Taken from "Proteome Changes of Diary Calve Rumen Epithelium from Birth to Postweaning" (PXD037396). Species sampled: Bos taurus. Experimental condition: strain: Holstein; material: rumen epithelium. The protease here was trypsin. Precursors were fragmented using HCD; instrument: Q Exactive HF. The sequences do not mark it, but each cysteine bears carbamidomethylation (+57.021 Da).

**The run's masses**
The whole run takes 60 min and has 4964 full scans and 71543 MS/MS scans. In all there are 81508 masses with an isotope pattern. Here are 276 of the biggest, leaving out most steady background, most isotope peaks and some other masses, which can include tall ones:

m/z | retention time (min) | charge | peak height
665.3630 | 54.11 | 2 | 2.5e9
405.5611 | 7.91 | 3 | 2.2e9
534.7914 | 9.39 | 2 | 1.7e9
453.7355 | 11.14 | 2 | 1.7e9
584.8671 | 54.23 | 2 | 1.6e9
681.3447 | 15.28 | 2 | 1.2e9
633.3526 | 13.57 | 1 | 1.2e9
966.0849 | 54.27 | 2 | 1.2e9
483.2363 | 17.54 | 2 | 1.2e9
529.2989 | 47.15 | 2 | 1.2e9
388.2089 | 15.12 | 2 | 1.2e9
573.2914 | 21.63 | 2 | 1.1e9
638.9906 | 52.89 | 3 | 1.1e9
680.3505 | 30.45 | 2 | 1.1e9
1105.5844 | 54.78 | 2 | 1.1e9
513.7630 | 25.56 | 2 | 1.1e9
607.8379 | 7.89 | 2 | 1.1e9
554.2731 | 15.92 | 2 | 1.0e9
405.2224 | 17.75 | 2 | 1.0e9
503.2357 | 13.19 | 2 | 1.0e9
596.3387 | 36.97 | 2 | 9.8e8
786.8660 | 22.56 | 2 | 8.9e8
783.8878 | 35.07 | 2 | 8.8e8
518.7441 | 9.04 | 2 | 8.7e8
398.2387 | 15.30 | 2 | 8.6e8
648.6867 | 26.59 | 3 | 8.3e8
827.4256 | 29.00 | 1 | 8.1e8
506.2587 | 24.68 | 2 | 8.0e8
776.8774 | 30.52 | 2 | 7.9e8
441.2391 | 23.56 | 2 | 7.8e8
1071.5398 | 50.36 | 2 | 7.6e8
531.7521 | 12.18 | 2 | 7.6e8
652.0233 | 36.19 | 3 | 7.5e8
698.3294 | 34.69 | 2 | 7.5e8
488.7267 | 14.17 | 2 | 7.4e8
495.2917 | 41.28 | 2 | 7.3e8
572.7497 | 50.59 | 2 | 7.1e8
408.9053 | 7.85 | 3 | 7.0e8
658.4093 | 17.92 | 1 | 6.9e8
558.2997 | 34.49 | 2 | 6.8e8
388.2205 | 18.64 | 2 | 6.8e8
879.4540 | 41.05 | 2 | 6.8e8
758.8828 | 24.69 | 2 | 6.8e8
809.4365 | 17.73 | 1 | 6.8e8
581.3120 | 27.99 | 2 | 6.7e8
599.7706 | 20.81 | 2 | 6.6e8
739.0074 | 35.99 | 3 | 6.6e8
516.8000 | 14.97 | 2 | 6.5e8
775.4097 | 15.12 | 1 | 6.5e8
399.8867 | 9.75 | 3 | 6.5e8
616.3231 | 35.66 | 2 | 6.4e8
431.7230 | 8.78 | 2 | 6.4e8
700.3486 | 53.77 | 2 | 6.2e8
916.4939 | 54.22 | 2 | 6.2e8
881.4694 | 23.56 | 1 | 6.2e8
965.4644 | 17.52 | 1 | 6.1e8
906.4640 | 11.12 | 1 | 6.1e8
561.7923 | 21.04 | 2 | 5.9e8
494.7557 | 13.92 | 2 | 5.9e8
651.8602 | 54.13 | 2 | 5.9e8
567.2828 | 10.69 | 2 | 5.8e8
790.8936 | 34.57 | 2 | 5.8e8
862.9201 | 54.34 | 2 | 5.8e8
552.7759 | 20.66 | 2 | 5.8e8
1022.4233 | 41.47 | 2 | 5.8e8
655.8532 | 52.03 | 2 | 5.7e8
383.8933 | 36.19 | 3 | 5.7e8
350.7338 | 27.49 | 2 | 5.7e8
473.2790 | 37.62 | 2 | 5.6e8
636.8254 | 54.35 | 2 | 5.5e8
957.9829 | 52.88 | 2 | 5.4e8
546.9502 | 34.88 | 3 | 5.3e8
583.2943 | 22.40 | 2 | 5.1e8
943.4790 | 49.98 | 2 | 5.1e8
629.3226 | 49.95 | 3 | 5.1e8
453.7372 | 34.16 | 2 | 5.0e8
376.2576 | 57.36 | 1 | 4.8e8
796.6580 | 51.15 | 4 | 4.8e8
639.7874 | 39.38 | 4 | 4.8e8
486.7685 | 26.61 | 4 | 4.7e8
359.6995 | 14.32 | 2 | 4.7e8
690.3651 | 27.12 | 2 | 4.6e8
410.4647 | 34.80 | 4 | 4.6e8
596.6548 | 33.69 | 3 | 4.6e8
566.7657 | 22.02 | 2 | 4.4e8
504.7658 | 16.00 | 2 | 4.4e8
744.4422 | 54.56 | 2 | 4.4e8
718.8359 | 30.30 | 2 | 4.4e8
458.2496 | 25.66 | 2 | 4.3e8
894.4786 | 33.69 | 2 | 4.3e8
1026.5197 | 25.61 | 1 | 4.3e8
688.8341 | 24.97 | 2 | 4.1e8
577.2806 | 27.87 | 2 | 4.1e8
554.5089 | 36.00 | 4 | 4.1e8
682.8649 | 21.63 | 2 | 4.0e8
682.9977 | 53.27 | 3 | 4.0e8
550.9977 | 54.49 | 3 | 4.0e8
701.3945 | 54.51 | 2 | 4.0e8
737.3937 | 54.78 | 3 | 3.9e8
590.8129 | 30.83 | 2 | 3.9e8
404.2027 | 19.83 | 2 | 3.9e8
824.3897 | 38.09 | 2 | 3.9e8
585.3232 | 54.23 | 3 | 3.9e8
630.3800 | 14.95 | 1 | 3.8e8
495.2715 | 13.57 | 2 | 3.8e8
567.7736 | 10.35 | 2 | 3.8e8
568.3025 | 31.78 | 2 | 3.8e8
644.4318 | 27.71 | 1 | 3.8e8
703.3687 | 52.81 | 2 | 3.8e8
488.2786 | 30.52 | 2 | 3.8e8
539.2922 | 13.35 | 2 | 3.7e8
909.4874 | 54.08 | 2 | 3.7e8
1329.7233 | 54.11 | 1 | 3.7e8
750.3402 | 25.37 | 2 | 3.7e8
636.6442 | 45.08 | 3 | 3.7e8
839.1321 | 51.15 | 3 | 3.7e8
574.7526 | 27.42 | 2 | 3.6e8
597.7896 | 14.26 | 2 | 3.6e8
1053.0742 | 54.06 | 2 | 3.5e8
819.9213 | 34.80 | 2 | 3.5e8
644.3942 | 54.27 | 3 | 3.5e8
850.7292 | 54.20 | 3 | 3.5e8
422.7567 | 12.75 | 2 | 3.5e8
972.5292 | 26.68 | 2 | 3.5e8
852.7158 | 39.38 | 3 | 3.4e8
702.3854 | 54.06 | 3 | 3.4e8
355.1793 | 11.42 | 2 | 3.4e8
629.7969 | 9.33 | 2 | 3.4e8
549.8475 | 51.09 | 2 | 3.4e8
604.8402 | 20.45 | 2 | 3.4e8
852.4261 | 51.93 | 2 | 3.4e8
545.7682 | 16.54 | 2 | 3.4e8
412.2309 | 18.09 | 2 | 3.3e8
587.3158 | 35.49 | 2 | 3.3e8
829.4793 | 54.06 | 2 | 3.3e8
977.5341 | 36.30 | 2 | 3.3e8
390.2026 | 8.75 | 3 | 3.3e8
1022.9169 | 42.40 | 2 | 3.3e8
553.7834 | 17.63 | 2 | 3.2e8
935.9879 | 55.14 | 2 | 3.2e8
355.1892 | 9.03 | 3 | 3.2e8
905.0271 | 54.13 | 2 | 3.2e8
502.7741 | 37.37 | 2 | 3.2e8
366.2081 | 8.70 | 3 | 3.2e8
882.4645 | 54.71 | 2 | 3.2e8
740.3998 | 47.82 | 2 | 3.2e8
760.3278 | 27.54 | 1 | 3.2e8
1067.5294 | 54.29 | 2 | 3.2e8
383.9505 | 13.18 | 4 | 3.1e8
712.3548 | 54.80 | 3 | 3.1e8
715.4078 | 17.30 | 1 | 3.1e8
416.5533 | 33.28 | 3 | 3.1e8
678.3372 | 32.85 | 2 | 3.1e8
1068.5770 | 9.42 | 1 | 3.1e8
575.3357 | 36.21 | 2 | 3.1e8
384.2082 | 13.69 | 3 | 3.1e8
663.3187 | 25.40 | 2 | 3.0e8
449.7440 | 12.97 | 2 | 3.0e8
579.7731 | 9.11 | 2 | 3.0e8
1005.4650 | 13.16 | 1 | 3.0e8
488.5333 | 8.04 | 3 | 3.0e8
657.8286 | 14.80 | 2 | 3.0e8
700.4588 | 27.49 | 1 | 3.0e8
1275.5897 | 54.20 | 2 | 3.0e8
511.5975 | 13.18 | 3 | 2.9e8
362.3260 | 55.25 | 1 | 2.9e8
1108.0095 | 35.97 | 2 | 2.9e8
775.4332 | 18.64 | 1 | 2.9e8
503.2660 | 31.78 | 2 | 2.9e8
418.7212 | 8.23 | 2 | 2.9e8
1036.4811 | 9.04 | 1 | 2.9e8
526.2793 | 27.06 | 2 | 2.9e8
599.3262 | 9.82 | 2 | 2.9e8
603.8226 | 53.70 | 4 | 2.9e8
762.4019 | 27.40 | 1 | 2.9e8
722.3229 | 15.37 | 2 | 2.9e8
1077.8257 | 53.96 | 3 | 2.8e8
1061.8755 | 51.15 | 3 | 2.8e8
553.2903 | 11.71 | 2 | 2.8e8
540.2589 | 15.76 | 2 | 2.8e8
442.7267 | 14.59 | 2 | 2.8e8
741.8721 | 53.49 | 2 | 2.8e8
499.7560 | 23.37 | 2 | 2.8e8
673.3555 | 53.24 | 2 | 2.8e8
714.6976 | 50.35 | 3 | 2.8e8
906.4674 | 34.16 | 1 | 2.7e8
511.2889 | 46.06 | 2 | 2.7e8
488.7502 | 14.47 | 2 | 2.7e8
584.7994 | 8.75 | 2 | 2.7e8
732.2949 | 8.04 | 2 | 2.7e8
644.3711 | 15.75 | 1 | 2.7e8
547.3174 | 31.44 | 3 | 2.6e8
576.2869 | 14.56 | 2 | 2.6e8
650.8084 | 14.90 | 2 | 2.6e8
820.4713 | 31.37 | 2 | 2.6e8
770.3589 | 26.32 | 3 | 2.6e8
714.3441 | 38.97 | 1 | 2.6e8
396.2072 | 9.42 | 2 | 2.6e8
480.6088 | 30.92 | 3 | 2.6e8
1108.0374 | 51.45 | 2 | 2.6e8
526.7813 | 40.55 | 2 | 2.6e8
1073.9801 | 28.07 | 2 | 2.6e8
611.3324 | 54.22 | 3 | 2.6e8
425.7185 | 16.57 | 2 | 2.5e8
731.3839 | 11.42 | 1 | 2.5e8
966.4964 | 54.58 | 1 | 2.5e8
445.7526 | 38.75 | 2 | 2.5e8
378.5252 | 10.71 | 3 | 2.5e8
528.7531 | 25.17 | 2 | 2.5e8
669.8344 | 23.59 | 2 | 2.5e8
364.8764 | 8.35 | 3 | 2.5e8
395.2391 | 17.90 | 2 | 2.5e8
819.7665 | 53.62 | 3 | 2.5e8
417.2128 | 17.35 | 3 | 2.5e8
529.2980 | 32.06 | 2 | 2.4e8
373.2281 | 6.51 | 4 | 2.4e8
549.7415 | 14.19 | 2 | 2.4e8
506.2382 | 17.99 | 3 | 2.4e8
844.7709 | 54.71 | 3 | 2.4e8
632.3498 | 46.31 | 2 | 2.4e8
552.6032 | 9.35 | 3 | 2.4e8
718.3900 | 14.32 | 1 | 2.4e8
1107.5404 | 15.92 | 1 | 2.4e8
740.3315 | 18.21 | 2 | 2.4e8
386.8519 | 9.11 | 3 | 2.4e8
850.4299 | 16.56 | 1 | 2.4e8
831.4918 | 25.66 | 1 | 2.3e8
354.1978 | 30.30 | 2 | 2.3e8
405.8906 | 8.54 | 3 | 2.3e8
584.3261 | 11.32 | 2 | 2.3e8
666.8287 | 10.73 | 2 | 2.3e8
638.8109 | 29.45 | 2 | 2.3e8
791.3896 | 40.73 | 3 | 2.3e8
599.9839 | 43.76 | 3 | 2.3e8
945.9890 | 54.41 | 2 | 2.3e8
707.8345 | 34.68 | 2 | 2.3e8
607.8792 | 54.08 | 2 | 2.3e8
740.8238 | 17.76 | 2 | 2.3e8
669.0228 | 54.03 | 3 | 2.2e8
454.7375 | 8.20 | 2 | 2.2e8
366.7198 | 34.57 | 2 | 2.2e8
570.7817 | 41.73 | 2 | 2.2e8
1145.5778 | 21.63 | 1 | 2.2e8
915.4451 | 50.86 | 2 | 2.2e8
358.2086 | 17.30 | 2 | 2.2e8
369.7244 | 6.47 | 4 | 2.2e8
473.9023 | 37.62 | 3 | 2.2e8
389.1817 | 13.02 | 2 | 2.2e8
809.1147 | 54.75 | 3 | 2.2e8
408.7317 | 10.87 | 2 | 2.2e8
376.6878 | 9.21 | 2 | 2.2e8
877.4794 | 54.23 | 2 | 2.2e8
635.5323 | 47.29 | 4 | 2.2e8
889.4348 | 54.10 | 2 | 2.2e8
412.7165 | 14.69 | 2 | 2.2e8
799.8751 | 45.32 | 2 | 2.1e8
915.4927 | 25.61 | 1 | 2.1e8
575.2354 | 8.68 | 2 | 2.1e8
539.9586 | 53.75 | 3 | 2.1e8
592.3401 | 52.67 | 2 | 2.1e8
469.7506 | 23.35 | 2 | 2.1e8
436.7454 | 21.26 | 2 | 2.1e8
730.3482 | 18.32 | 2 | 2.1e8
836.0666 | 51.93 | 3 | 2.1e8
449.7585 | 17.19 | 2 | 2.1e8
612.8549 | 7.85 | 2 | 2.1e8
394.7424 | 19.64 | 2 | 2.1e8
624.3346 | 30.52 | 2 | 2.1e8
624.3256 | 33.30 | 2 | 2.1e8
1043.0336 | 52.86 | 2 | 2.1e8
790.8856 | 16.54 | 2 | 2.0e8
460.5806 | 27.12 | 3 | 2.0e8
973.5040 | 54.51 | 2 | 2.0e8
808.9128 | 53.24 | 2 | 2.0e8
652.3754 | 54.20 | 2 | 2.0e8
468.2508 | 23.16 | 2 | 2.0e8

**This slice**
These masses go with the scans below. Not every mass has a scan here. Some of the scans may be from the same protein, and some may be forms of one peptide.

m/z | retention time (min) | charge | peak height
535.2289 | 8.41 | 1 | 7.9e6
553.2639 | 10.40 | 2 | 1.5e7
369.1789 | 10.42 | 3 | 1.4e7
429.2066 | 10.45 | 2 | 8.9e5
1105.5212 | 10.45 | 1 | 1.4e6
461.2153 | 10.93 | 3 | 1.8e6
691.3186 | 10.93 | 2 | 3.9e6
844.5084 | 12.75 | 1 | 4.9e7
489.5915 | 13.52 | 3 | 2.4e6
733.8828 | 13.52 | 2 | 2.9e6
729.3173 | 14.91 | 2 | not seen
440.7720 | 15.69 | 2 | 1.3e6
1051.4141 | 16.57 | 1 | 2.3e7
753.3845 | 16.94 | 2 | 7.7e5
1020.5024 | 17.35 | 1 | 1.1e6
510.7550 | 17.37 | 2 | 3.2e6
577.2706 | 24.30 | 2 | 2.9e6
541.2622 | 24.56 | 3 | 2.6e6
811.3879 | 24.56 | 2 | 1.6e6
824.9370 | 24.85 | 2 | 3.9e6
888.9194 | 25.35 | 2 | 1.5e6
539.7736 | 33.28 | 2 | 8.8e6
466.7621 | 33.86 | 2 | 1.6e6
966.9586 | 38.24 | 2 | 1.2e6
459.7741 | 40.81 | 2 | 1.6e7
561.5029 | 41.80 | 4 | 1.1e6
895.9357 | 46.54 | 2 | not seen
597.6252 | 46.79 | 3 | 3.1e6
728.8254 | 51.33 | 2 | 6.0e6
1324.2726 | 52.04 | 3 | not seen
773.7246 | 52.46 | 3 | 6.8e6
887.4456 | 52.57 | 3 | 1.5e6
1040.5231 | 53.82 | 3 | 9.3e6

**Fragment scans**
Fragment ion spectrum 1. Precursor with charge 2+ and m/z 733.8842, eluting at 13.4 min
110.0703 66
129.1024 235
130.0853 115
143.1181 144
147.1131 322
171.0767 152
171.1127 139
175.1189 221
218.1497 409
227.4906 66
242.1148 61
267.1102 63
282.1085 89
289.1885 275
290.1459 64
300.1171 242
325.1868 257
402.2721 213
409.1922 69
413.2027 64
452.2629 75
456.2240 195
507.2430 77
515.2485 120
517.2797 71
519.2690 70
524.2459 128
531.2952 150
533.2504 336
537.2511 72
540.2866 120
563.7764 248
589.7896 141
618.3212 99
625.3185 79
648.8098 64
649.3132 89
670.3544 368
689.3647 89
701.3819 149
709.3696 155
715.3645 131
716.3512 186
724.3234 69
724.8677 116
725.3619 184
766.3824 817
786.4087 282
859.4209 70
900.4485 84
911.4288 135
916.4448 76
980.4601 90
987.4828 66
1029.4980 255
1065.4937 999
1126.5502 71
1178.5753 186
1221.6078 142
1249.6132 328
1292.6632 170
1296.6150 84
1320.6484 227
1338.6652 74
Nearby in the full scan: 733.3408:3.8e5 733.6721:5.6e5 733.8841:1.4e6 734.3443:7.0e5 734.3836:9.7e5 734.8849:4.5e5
Best hit: RPQASPEPSDLAAK
Conf.: 0.90
Fragment ions: 129.1024 y1-H2O, 130.0853 y1-NH3, 147.1131 y1, 218.1497 y2, 282.1085 int PSD-H2O, 289.1885 y3, 300.1171 int PSD, 402.2721 y4, 413.2027 int PSDL, 524.2459 b10-H2O²⁺, 533.2504 b10²⁺, 540.2866 b5, 589.7896 b11²⁺, 625.3185 b12²⁺, 701.3819 y7, 724.8677 precursor-H2O²⁺, 725.3619 precursor-NH3²⁺, 766.3824 b7, 1065.4937 b10, 1178.5753 b11, 1249.6132 b12, 1292.6632 a13, 1320.6484 b13

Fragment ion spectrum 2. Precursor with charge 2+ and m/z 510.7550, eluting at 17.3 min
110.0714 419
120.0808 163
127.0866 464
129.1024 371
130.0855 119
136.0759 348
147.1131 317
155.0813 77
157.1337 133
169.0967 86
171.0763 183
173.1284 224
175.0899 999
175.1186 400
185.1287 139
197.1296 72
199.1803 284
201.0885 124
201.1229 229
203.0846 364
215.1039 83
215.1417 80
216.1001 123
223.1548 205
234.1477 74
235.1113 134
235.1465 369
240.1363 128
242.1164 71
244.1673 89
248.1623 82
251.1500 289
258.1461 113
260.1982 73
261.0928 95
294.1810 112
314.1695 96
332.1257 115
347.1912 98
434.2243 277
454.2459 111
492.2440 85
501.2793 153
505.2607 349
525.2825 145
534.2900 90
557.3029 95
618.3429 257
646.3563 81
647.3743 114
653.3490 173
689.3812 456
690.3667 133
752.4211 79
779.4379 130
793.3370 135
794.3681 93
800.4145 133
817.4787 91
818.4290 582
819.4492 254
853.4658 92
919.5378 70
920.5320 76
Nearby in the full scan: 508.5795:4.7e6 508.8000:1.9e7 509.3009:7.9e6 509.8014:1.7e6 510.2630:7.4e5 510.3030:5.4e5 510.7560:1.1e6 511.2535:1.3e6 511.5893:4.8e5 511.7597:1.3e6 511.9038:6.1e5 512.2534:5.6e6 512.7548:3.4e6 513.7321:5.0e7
Best hit: AMEALASAEK
Conf.: 0.99
Fragment ions: 129.1024 y1-H2O, 130.0855 y1-NH3, 147.1131 y1, 175.0899 a2, 203.0846 b2, 258.1461 y2-H2O, 314.1695 int EAL, 332.1257 b3, 347.1912 y3, 434.2243 y4, 505.2607 y5, 618.3429 y6, 689.3812 y7, 800.4145 y8-H2O, 818.4290 y8

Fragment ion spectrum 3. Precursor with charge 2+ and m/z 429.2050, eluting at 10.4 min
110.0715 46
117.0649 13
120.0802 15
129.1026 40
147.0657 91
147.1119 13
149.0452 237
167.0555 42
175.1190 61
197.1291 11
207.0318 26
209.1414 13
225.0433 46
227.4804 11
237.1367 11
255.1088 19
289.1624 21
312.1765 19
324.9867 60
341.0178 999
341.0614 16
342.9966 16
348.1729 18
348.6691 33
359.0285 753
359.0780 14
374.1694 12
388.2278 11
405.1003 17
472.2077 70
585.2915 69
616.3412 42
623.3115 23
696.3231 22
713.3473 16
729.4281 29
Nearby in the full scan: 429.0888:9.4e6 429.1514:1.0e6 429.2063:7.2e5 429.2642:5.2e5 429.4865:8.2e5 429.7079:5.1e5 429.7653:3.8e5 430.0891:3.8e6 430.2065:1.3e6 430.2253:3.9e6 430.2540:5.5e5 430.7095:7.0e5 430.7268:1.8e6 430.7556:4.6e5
Best hit: GSQICHR
Conf.: 0.90
Fragment ions: 110.0715 imm(H), 117.0649 a2, 175.1190 y1, 255.1088 b3-H2O, 312.1765 y2, 348.6691 y5-NH3²⁺, 472.2077 y3, 585.2915 y4, 696.3231 y5-NH3, 713.3473 y5

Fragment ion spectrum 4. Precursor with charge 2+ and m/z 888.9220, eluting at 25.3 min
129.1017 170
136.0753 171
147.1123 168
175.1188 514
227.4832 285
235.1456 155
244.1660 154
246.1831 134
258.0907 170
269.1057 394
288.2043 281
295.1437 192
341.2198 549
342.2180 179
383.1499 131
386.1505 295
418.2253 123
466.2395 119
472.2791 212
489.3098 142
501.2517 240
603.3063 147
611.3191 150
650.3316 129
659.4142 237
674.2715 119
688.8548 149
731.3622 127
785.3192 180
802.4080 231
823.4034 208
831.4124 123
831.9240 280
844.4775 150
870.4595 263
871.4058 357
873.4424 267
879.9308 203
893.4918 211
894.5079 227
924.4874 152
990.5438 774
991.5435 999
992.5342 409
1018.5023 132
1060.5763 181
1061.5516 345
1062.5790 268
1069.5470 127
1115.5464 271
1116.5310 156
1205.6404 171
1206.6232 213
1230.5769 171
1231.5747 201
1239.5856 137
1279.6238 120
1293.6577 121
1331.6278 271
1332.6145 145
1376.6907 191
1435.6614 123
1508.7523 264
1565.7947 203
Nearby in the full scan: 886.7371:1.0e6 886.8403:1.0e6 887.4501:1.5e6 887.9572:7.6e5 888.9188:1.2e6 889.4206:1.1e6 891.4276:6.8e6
Best hit: STSGLTN(deam)GNAAAQGQWGR
Conf.: 0.85
Runners-up: STSGLTNGN(deam)AAAQGQWGR (prob. 0.10)
Localization is not certain.
Fragment ions (top candidate): 175.1188 y1, 418.2253 y3, 603.3063 y5, 731.3622 y6, 802.4080 y7, 873.4424 y8, 879.9308 precursor-H2O²⁺, 1115.5464 y11, 1230.5769 y12, 1231.5747 b14, 1331.6278 y13

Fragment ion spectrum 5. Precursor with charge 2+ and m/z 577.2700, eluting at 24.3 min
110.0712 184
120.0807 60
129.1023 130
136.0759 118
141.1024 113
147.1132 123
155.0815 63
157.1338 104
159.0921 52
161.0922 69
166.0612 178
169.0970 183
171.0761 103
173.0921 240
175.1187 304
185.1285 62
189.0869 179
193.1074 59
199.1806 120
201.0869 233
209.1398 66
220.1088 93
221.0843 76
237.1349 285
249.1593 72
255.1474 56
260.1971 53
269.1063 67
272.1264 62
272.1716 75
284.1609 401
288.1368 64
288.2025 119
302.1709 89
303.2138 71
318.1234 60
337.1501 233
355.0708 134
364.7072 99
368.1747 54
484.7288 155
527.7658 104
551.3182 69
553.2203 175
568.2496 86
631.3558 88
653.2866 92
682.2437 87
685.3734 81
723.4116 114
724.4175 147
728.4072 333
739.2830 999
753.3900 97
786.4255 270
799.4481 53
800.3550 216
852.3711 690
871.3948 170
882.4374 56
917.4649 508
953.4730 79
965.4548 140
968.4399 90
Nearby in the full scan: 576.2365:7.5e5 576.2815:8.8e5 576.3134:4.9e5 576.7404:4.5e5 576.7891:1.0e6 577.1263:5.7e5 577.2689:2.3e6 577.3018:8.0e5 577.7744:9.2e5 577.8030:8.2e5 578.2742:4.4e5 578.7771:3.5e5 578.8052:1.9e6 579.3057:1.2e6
Best hit: STIIGESMCR
Conf.: 0.99
Fragment ions: 161.0922 a2, 171.0761 b2-H2O, 175.1187 y1, 189.0869 b2, 284.1609 b3-H2O, 302.1709 b3, 318.1234 y2-NH3, 553.2203 y4, 739.2830 y6, 852.3711 y7, 965.4548 y8

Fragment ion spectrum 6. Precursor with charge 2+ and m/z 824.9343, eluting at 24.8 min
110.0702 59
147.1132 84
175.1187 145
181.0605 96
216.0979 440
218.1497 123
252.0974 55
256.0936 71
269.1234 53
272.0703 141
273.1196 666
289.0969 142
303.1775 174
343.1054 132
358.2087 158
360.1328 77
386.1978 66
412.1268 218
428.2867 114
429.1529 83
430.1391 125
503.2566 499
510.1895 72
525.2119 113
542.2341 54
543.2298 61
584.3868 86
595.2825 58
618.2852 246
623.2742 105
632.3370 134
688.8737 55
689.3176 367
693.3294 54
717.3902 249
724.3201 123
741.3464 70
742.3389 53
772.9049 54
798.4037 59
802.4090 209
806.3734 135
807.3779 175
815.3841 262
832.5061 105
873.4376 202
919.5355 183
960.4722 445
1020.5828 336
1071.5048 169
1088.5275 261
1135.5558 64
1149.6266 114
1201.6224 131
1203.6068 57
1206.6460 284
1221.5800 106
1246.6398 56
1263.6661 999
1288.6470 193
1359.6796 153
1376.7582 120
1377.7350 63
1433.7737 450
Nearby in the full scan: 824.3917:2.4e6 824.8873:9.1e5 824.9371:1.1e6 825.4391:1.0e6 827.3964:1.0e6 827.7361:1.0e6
Best hit: SQGLGGETSTFRPIAK
Conf.: 0.99
Fragment ions: 147.1132 y1, 216.0979 b2, 218.1497 y2, 256.0936 b3-NH3, 273.1196 b3, 428.2867 y4, 584.3868 y5, 632.3370 y12²⁺, 688.8737 y13²⁺, 717.3902 y14²⁺, 772.9049 y15-NH3²⁺, 832.5061 y7, 919.5355 y8, 1020.5828 y9, 1149.6266 y10, 1206.6460 y11, 1221.5800 b12, 1246.6398 y12-NH3, 1263.6661 y12, 1376.7582 y13, 1433.7737 y14

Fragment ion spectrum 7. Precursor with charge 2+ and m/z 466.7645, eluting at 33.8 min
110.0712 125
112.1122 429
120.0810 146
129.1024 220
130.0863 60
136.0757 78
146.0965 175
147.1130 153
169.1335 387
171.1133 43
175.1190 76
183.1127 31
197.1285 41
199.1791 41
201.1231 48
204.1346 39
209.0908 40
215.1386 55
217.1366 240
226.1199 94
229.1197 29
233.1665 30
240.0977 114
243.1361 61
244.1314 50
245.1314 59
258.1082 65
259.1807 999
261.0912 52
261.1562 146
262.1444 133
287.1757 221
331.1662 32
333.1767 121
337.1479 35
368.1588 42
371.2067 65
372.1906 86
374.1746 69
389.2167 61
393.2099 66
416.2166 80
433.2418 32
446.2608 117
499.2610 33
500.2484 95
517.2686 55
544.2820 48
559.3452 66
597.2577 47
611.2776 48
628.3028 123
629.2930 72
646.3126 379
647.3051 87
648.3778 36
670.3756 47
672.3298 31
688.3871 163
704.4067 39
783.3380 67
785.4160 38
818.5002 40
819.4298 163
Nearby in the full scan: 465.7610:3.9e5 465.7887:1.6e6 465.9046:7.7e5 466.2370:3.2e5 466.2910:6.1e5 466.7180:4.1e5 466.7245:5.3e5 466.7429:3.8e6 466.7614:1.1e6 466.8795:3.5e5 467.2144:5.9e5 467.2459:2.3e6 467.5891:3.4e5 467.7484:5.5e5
Best hit: LMEILADK
Conf.: 0.90
Fragment ions: 129.1024 y1-H2O, 130.0863 y1-NH3, 147.1130 y1, 217.1366 a2, 244.1314 y2-H2O, 245.1314 b2, 333.1767 y3, 374.1746 b3, 446.2608 y4, 559.3452 y5, 670.3756 y6-H2O, 688.3871 y6, 819.4298 y7

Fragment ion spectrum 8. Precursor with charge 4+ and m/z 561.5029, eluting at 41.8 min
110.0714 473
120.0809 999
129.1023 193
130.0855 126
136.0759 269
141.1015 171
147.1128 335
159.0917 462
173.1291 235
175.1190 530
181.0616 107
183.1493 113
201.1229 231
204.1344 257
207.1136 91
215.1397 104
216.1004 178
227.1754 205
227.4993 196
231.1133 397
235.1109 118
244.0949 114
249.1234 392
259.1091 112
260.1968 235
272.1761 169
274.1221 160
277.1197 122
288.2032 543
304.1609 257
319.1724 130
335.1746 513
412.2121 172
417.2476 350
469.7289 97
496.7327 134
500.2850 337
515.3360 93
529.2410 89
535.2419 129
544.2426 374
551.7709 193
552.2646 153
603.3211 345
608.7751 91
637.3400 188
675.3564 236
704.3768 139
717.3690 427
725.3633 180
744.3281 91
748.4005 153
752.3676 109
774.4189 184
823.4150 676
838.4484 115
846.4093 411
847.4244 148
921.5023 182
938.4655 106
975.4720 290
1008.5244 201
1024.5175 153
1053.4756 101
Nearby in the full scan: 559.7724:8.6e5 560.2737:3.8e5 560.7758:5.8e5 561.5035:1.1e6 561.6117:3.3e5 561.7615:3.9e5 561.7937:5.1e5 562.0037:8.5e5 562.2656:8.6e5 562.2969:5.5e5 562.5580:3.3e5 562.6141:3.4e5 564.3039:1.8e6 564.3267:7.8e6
Best hit: SQQERDPWYDWDHPDLR
Conf.: 0.99
Fragment ions: 110.0714 imm(H), 136.0759 imm(Y), 159.0917 imm(W), 175.1190 y1, 216.1004 b2, 288.2032 y2, 319.1724 y5²⁺, 469.7289 y7²⁺, 500.2850 y4, 529.2410 int QERD, 608.7751 y9²⁺, 637.3400 y5, 744.3281 b6, 752.3676 y6, 1053.4756 y8

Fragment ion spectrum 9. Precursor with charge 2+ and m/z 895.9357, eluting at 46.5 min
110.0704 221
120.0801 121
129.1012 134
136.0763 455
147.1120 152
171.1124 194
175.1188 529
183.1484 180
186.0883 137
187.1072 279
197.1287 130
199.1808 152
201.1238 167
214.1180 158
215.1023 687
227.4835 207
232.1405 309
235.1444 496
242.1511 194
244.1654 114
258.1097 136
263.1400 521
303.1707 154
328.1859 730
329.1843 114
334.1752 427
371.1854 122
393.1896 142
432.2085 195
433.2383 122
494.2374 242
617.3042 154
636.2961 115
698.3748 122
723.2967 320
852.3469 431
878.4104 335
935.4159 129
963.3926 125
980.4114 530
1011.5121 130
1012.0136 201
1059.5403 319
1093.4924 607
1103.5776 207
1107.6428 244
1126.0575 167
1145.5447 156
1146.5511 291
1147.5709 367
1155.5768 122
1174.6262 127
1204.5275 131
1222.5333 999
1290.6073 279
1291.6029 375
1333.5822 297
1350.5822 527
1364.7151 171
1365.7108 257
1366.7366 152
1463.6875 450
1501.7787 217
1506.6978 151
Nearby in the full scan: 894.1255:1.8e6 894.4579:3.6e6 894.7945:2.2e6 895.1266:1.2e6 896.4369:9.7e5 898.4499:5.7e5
Best hit: DVILQELQENDTSMR
Conf.: 0.99
Fragment ions: 175.1188 y1, 187.1072 a2, 215.1023 b2, 242.1511 int LQ, 258.1097 int QE, 328.1859 b3, 393.1896 y3, 494.2374 y4, 698.3748 b6, 723.2967 y6, 852.3469 y7, 963.3926 y8-NH3, 980.4114 y8, 1093.4924 y9, 1204.5275 y10-H2O, 1222.5333 y10, 1333.5822 y11-NH3, 1350.5822 y11, 1463.6875 y12

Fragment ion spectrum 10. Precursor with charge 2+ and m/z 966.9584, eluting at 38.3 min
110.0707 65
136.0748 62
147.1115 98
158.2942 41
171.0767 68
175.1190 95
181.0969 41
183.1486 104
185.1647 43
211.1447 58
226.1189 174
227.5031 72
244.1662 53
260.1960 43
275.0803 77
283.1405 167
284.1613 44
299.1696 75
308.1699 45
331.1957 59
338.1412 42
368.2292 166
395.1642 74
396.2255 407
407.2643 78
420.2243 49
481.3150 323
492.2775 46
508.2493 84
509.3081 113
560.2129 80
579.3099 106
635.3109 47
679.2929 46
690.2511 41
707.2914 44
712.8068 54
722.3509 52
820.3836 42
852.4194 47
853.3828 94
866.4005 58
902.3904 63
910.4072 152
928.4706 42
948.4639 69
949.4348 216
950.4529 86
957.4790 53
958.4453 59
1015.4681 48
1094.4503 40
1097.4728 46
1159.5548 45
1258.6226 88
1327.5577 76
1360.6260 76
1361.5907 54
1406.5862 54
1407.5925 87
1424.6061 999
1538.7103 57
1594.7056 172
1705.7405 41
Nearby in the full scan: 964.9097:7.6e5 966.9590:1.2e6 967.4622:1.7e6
Best hit: LPQGLPTEEDMSNTCLK
Conf.: 0.99
Fragment ions: 147.1115 y1, 183.1486 a2, 211.1447 b2, 226.1189 int PQ, 260.1960 y2, 283.1405 int PQG, 299.1696 int QGL, 368.2292 a4, 396.2255 b4, 420.2243 y3, 481.3150 a5, 492.2775 b5-NH3, 509.3081 b5, 635.3109 y5, 712.8068 y12²⁺, 722.3509 y6, 853.3828 y7, 910.4072 y16²⁺, 948.4639 b9-NH3, 958.4453 precursor-NH3²⁺, 1097.4728 y9, 1327.5577 y11, 1406.5862 y12-H2O, 1407.5925 y12-NH3, 1424.6061 y12, 1594.7056 y14, 1705.7405 y15-NH3

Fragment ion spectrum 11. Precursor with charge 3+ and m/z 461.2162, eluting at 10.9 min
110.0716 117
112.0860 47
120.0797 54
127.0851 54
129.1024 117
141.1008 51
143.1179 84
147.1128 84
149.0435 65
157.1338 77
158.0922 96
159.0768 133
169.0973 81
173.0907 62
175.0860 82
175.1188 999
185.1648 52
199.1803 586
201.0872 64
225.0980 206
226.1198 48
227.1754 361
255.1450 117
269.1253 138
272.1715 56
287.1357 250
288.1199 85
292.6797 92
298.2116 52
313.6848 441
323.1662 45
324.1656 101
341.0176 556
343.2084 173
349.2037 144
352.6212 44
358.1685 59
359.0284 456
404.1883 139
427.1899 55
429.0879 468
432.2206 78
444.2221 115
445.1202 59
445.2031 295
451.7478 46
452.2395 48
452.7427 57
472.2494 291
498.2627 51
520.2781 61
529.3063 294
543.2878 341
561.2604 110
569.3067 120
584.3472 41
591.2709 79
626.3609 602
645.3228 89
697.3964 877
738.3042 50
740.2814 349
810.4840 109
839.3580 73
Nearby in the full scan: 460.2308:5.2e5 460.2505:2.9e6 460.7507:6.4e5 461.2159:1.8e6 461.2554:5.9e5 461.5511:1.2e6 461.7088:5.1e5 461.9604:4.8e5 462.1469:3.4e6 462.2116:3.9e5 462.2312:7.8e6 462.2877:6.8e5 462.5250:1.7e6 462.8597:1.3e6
Best hit: SHVEDGDVAEAPR
Conf.: 0.99
Fragment ions: 110.0716 imm(H), 112.0860 imm(R-NH3), 158.0922 y1-NH3, 175.1188 y1, 225.0980 b2, 255.1450 y2-NH3, 272.1715 y2, 324.1656 b3, 343.2084 y3, 472.2494 y4, 543.2878 y5, 740.2814 b7, 839.3580 b8

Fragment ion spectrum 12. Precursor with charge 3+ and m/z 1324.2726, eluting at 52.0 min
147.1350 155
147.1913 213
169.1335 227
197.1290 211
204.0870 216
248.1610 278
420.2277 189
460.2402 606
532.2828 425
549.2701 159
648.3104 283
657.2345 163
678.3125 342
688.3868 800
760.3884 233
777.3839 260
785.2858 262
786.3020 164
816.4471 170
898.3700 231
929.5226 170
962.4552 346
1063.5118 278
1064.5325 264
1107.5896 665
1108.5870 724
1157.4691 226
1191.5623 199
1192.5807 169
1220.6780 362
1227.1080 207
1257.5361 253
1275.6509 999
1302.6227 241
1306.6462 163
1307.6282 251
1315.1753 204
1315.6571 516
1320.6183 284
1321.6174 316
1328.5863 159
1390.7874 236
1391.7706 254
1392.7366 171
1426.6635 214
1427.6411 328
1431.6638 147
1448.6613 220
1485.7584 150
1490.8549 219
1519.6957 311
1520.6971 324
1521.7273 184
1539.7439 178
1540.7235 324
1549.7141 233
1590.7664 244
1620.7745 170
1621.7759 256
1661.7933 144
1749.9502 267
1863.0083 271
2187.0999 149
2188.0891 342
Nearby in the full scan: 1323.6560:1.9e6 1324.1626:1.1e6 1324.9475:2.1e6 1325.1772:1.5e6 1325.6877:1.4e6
Best hit: LDPQLQLHCSDEIASLCAEEAAAQEQTGQVEECLK
Conf.: 0.90
Fragment ions: 420.2277 y3, 549.2701 y4, 678.3125 y5, 777.3839 y6, 962.4552 y8, 1063.5118 y9, 1191.5623 y10, 1192.5807 b10, 1302.6227 y11-H2O, 1307.6282 b11, 1320.6183 y11, 1321.6174 y11 13C, 1431.6638 y12-NH3, 1448.6613 y12, 1519.6957 y13, 1520.6971 y13 13C, 1549.7141 b13, 1590.7664 y14, 1620.7745 b14, 1621.7759 b14 13C, 1661.7933 y15

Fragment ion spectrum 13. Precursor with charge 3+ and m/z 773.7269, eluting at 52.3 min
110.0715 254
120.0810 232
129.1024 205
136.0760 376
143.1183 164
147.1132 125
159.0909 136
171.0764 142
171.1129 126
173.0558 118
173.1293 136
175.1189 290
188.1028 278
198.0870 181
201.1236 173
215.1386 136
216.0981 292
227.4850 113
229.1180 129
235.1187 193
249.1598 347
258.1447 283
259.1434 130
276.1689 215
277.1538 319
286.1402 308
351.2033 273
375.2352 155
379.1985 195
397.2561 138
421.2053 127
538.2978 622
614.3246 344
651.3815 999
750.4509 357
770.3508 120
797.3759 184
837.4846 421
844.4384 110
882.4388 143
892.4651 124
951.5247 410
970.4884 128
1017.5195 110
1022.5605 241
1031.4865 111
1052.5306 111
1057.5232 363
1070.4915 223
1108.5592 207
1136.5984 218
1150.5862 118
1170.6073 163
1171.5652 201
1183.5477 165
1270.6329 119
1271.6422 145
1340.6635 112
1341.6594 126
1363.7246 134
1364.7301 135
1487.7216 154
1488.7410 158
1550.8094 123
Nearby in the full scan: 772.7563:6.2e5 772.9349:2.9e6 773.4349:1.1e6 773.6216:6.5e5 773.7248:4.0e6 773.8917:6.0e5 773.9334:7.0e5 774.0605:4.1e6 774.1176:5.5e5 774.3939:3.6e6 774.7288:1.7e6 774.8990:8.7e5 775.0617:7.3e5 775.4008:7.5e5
Best hit: NTVEIFKFEEEENSLLHLK
Conf.: 0.90
Fragment ions: 110.0715 imm(H), 120.0810 imm(F), 129.1024 y1-H2O, 147.1132 y1, 188.1028 a2, 198.0870 b2-H2O, 216.0981 b2, 397.2561 y3, 1052.5306 y17²⁺, 1108.5592 b9, 1340.6635 y11, 1341.6594 y11 13C, 1487.7216 y12

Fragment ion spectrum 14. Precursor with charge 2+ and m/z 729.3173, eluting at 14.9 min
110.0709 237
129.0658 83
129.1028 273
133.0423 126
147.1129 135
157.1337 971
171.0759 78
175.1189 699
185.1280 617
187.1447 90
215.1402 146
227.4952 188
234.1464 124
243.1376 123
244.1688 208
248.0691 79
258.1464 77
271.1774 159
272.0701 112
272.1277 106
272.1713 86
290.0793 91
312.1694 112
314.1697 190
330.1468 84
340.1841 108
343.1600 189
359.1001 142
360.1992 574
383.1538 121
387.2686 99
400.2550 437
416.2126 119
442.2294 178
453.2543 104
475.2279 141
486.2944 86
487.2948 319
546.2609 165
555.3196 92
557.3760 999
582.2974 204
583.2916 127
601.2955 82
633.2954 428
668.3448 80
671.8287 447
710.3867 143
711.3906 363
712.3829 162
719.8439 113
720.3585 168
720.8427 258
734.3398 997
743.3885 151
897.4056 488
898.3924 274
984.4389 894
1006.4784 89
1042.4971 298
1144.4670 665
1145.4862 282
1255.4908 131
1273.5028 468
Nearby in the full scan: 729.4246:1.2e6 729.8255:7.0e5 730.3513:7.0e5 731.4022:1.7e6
Best hit: AIECSYTSADGQR
Conf.: 0.99
Fragment ions: 133.0423 imm(C(cam)), 157.1337 a2, 175.1189 y1, 185.1280 b2, 248.0691 int CS, 272.0701 int EC-H2O, 290.0793 int EC, 314.1697 b3, 360.1992 y3, 475.2279 y4, 546.2609 y5, 633.2954 y6, 734.3398 y7, 897.4056 y8, 984.4389 y9, 1144.4670 y10, 1255.4908 y11-H2O, 1273.5028 y11

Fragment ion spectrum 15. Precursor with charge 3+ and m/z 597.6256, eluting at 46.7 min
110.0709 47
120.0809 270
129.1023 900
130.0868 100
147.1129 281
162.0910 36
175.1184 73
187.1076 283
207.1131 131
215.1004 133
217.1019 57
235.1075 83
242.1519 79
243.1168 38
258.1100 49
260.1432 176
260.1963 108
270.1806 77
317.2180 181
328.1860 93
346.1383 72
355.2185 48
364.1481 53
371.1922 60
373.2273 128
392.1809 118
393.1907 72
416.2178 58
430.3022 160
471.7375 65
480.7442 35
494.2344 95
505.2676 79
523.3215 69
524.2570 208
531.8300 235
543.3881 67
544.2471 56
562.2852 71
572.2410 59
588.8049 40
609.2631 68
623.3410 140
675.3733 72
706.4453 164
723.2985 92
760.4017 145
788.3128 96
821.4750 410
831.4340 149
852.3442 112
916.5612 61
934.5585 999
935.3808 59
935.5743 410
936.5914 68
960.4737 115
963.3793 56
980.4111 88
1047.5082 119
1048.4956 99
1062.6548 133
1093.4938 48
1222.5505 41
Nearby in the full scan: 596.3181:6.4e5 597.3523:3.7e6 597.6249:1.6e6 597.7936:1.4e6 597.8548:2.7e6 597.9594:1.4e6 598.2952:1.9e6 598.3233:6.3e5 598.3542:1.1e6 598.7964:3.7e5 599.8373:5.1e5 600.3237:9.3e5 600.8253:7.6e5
The same neutral mass as scan 9, in a different charge state and at about the same time. The peaks in common include that scan's y1, y3, y4, y6, y7, y8, y9 and y10.
Best hit: DVILQELQENDTSMR
Conf.: 0.90
Fragment ions: 175.1184 y1, 187.1076 a2, 215.1004 b2, 328.1860 b3, 393.1907 y3, 494.2344 y4, 609.2631 y5, 723.2985 y6, 852.3442 y7, 963.3793 y8-NH3, 980.4111 y8, 1093.4938 y9, 1222.5505 y10
Likely also present: MKLDYILGLK/2 at m/z 597.35, with 147.1129 y1, 260.1432 b2, 260.1963 y2, 317.2180 y3, 373.2273 b3, 430.3022 y4, 543.3881 y5, 706.4453 y6, 821.4750 y7, 934.5585 y8, 1062.6548 y9

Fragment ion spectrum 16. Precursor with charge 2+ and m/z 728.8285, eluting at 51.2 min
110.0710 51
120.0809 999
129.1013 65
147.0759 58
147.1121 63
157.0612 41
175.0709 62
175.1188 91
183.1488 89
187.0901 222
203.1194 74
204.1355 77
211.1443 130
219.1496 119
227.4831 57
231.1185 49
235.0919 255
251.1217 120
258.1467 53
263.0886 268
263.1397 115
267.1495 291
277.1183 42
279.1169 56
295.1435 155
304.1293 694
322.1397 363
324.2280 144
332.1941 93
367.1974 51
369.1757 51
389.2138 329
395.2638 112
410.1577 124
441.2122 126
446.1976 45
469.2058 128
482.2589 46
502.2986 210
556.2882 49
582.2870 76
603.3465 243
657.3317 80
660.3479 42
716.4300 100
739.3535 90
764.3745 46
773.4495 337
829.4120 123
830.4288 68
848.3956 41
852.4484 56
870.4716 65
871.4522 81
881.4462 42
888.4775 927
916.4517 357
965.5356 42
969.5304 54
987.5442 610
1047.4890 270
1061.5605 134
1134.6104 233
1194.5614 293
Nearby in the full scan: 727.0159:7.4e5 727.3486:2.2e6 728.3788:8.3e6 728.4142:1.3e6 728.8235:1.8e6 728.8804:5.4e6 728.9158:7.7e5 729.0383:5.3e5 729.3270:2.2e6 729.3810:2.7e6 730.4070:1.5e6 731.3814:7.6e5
Best hit: MMFMSTATAFYR
Conf.: 0.99
Fragment ions: 120.0809 imm(F), 175.1188 y1, 235.0919 a2, 263.0886 b2, 410.1577 b3, 556.2882 y4, 657.3317 y5, 829.4120 y7, 916.4517 y8, 1047.4890 y9, 1194.5614 y10

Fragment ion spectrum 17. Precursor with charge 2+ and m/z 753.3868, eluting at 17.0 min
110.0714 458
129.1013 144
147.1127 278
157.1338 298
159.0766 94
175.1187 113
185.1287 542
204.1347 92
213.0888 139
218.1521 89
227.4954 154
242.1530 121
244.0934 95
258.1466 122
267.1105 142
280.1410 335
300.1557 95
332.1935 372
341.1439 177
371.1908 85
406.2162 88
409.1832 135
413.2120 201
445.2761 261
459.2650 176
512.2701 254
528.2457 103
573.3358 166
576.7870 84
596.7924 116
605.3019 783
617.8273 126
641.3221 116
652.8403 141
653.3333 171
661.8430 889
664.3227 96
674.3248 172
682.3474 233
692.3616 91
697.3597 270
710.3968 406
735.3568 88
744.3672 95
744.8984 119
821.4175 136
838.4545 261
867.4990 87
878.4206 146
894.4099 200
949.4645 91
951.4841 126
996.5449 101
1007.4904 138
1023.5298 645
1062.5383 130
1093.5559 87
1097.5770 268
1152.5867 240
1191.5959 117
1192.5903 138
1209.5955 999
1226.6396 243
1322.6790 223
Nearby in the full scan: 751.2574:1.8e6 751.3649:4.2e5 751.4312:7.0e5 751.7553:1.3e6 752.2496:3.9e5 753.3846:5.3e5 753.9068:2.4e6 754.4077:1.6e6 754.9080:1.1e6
Best hit: AAHETEIILDHEK
Conf.: 0.99
Fragment ions: 110.0714 imm(H), 129.1013 y1-H2O, 147.1127 y1, 258.1466 y2-H2O, 280.1410 b3, 409.1832 b4, 413.2120 y3, 528.2457 y4, 605.3019 y10-NH3²⁺, 641.3221 y5, 682.3474 y11²⁺, 744.3672 precursor-H2O²⁺, 867.4990 y7, 996.5449 y8, 1093.5559 b10, 1097.5770 y9, 1209.5955 y10-NH3, 1226.6396 y10
Likely also present: LAIGEGQQHQLGGAK/2 at m/z 753.90, with 185.1287 b2, 218.1521 y2, 332.1935 y4, 445.2761 y5, 573.3358 y6, 710.3968 y7, 838.4545 y8, 1023.5298 y10, 1062.5383 b10, 1322.6790 y13

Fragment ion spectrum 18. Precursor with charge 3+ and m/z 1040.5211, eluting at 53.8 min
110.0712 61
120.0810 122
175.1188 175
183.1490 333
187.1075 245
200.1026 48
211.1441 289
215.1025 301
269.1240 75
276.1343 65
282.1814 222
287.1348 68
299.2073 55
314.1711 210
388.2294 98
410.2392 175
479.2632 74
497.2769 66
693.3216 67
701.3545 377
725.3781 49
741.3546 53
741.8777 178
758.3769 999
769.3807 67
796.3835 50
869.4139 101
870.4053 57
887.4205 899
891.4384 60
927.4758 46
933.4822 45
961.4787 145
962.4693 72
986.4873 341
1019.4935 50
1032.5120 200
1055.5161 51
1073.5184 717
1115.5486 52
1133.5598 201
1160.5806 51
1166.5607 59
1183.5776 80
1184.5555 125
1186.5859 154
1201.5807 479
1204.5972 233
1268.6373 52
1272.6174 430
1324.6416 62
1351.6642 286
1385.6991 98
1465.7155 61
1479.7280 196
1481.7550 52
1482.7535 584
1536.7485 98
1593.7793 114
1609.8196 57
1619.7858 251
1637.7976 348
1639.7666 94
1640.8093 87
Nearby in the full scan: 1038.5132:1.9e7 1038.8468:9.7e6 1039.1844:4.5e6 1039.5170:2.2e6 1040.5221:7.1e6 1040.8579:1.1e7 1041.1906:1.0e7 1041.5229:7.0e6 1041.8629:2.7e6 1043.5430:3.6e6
Best hit: DVVFSYLHATAFQGTPLAQSVEGPSENVR
Conf.: 0.99
Fragment ions: 110.0712 imm(H), 120.0810 imm(F), 175.1188 y1, 183.1490 int PL-CO, 187.1075 a2, 200.1026 int AQ, 211.1441 int PL, 215.1025 b2, 269.1240 int QGT-H2O, 276.1343 int FQ, 282.1814 int PLA, 287.1348 int QGT, 314.1711 b3, 388.2294 y3, 410.2392 int PLAQ, 693.3216 b6-H2O, 701.3545 y6, 741.3546 y7-NH3, 741.8777 y14²⁺, 758.3769 y7, 869.4139 y8-H2O, 887.4205 y8, 933.4822 a8, 961.4787 b8, 986.4873 y9, 1032.5120 b9, 1055.5161 y10-H2O, 1073.5184 y10, 1115.5486 b10-H2O, 1133.5598 b10, 1183.5776 y11-H2O, 1184.5555 y11-NH3, 1186.5859 b11-H2O, 1201.5807 y11, 1204.5972 b11, 1272.6174 y12, 1351.6642 b12, 1385.6991 y13, 1465.7155 y14-NH3, 1479.7280 b13, 1482.7535 y14, 1536.7485 b14, 1619.7858 b15-H2O, 1637.7976 b15, 1640.8093 y16

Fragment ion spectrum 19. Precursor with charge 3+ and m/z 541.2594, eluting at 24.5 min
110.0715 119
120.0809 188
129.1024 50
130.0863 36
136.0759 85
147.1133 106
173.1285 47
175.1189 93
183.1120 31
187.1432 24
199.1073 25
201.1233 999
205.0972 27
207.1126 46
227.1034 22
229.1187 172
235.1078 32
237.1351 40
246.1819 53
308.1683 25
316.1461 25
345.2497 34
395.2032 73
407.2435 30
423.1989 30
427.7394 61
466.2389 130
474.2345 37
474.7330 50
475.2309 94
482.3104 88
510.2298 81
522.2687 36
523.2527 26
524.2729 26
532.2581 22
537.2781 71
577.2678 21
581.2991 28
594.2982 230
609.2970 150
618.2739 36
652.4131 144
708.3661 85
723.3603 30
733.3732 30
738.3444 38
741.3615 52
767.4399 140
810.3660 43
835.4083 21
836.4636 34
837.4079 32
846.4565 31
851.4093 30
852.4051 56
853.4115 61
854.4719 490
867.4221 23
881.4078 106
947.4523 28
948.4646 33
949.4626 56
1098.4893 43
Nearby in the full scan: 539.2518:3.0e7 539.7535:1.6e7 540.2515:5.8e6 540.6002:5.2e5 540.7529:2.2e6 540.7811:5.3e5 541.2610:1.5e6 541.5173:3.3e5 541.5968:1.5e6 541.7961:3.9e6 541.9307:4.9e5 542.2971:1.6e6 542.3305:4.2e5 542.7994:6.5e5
Best hit: LSSVHN(deam)GGGAFGAAGYR
Conf.: 0.95
Fragment ions: 110.0715 imm(H), 120.0809 imm(F), 136.0759 imm(Y), 173.1285 a2, 175.1189 y1, 183.1120 b2-H2O, 201.1233 b2, 205.0972 int FG, 237.1351 int VH, 395.2032 y3, 466.2389 y4, 524.2729 b5, 537.2781 y5, 577.2678 y6-NH3, 594.2982 y6, 618.2739 y13²⁺, 741.3615 y7, 810.3660 b9, 852.4051 y9-NH3, 853.4115 a10, 881.4078 b10, 1098.4893 y12

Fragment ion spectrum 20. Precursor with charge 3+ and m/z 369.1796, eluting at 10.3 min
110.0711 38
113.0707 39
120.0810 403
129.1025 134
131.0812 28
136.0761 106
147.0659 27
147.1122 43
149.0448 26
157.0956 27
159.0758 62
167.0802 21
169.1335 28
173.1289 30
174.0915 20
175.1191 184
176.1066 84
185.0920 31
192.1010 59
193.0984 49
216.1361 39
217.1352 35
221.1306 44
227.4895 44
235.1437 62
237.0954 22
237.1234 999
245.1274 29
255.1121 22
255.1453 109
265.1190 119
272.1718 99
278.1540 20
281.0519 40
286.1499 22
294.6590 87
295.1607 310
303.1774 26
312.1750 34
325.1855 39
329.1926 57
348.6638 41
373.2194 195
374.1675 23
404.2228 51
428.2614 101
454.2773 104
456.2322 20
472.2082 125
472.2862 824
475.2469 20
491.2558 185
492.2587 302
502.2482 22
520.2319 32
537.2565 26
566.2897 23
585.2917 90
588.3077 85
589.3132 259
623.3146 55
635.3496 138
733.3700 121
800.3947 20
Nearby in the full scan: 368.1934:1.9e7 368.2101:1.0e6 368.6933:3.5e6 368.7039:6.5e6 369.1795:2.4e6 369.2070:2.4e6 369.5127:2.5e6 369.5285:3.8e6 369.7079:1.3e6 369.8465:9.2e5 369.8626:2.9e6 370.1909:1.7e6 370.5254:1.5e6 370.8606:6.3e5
Against scan 3, this peptide measures about 248.12 Da heavier. Shared peaks include scan 3's y1, y2, y3 and y4.
Best hit: FTGSQICHR
Conf.: 0.99
Fragment ions: 110.0711 imm(H), 120.0810 imm(F), 175.1191 y1, 221.1306 a2, 312.1750 y2, 348.6638 y5-NH3²⁺, 472.2082 y3, 585.2917 y4

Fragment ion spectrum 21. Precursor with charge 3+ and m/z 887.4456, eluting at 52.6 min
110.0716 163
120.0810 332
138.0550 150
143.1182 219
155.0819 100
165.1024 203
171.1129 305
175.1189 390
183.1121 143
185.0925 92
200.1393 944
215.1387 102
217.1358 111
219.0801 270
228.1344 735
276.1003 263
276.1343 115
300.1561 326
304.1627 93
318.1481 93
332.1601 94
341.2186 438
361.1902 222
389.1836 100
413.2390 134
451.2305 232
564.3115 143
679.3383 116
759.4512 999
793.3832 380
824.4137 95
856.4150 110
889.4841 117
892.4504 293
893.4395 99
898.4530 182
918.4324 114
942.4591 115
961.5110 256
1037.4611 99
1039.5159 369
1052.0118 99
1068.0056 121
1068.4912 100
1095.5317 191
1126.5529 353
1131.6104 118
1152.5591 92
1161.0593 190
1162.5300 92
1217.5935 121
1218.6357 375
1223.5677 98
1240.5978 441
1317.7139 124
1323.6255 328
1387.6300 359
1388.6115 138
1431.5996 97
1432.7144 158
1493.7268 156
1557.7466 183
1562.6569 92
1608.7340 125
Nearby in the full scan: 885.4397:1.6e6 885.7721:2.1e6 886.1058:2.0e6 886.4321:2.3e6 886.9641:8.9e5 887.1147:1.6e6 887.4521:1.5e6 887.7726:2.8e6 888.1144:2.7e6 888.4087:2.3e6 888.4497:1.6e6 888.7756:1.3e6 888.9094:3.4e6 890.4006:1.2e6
Best hit: AVELLADIVQN(deam)CSLEDSQIEKER
Conf.: 0.75
Fragment ions: 143.1182 a2, 171.1129 b2, 175.1189 y1, 300.1561 b3, 304.1627 y2, 413.2390 b4, 889.4841 y7, 918.4324 y15²⁺, 1068.0056 y18²⁺, 1608.7340 y13

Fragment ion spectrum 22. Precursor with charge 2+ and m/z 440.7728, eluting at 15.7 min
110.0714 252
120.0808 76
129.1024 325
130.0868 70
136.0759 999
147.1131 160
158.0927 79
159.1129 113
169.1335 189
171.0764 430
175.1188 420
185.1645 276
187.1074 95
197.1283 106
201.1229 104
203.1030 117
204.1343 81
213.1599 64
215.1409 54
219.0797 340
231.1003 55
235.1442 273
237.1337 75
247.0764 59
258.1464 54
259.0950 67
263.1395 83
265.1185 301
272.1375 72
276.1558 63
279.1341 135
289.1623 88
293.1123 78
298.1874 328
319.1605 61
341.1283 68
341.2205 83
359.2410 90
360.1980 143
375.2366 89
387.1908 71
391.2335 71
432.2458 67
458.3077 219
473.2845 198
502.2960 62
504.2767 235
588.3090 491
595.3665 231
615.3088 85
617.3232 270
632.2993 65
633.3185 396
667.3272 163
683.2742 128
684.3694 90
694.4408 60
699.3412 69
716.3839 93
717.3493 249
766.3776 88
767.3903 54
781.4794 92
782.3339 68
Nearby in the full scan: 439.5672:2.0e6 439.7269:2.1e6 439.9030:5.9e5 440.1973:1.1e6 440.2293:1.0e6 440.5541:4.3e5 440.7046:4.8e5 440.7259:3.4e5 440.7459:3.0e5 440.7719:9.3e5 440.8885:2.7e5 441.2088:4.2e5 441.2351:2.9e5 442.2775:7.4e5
Best hit: VSVHVLAR
Conf.: 0.99
Fragment ions: 110.0714 imm(H), 158.0927 y1-NH3, 159.1129 a2, 175.1188 y1, 187.1074 b2, 298.1874 y5²⁺, 359.2410 y3, 391.2335 y7²⁺, 458.3077 y4, 595.3665 y5, 694.4408 y6

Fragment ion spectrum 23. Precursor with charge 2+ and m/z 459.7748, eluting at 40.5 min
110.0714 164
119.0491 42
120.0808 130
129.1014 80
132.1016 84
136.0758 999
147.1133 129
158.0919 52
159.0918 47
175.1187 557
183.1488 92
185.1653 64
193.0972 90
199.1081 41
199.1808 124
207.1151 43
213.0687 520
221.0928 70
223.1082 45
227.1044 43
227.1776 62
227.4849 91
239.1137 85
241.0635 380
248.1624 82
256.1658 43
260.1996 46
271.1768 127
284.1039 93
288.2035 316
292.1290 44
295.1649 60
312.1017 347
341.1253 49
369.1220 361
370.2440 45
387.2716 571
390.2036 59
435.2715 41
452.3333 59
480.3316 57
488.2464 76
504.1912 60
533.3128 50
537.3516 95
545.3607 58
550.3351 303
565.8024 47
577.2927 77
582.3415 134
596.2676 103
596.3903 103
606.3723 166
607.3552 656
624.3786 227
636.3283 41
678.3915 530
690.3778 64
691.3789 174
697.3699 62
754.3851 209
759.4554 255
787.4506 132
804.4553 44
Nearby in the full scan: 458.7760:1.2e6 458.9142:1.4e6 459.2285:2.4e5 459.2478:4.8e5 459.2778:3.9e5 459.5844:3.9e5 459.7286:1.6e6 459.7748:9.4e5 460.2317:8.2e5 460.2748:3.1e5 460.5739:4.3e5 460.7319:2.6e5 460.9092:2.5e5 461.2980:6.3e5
Best hit: unidentified

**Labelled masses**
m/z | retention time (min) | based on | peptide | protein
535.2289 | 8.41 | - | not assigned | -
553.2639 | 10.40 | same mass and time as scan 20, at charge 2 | FTGSQICHR | UQCRC1
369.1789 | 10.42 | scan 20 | FTGSQICHR | UQCRC1
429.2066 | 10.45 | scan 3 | GSQICHR | UQCRC1
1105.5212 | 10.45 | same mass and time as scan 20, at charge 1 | FTGSQICHR | UQCRC1
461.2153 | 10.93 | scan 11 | SHVEDGDVAEAPR | RRBP1
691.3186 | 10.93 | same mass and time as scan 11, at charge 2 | SHVEDGDVAEAPR | RRBP1
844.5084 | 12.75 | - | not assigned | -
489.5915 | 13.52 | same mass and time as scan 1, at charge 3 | RPQASPEPSDLAAK | RRBP1
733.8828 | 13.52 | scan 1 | RPQASPEPSDLAAK | RRBP1
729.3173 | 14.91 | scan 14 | AIECSYTSADGQR | DHCR7
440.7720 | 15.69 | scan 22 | VSVHVLAR | IDE
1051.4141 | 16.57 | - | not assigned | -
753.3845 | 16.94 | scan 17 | AAHETEIILDHEK | RARS1
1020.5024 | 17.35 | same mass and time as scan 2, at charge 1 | AMEALASAEK | RRBP1
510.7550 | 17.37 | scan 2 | AMEALASAEK | RRBP1
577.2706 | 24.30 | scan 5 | STIIGESMCR | RARS1
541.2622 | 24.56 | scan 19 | LSSVHN(deam)GGGAFGAAGYR | PKP3
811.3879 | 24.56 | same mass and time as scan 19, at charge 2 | LSSVHN(deam)GGGAFGAAGYR | PKP3
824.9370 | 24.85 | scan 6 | SQGLGGETSTFRPIAK | PKP3
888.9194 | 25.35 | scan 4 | STSGLTN(deam)GNAAAQGQWGR (site uncertain) | DHCR7
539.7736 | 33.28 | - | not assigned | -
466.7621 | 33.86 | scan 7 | LMEILADK | RRBP1
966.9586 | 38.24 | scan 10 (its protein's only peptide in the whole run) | LPQGLPTEEDMSNTCLK | MRPL30 (rests on one peptide)
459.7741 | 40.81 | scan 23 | not assigned | -
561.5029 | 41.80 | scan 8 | SQQERDPWYDWDHPDLR | NDUFB8
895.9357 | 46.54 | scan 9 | DVILQELQENDTSMR | UQCRC1
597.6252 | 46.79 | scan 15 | DVILQELQENDTSMR | UQCRC1
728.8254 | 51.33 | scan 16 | MMFMSTATAFYR | a variant or close relative of MGST1
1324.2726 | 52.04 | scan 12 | LDPQLQLHCSDEIASLCAEEAAAQEQTGQVEECLK | GLG1
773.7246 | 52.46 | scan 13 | NTVEIFKFEEEENSLLHLK | PON2
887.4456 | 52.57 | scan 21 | AVELLADIVQN(deam)CSLEDSQIEKER (uncertain) | UQCRC1, if the peptide is right
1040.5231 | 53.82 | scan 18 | DVVFSYLHATAFQGTPLAQSVEGPSENVR | a variant or close relative of UQCRC1

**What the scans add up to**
- Scans 1, 2, 7 and 11: 4 peptides of Ribosome binding protein 1 (RRBP1, F1MDC1). These scans cover residues 822-829, 1176-1185, 1249-1262 and 1412-1424 of its 1551 residues.
- Scans 3, 9, 15, 18 and 20: 4 peptides of Cytochrome b-c1 complex subunit 1, mitochondrial (UQCRC1, P31800) or of its close relatives. Scan 21 may belong here too.
- Scans 4 and 14: 2 peptides of 7-dehydrocholesterol reductase (DHCR7, Q5E9J5). These scans cover residues 14-31 and 377-389 of its 475 residues.
- Scans 5 and 17: 2 peptides of Arginine--tRNA ligase, cytoplasmic (RARS1, A7YW98). These scans cover residues 214-223 and 558-570 of its 660 residues.
- Scans 6 and 19: 2 peptides of Plakophilin-3 (PKP3, Q08DQ0). These scans cover residues 95-110 and 132-148 of its 793 residues.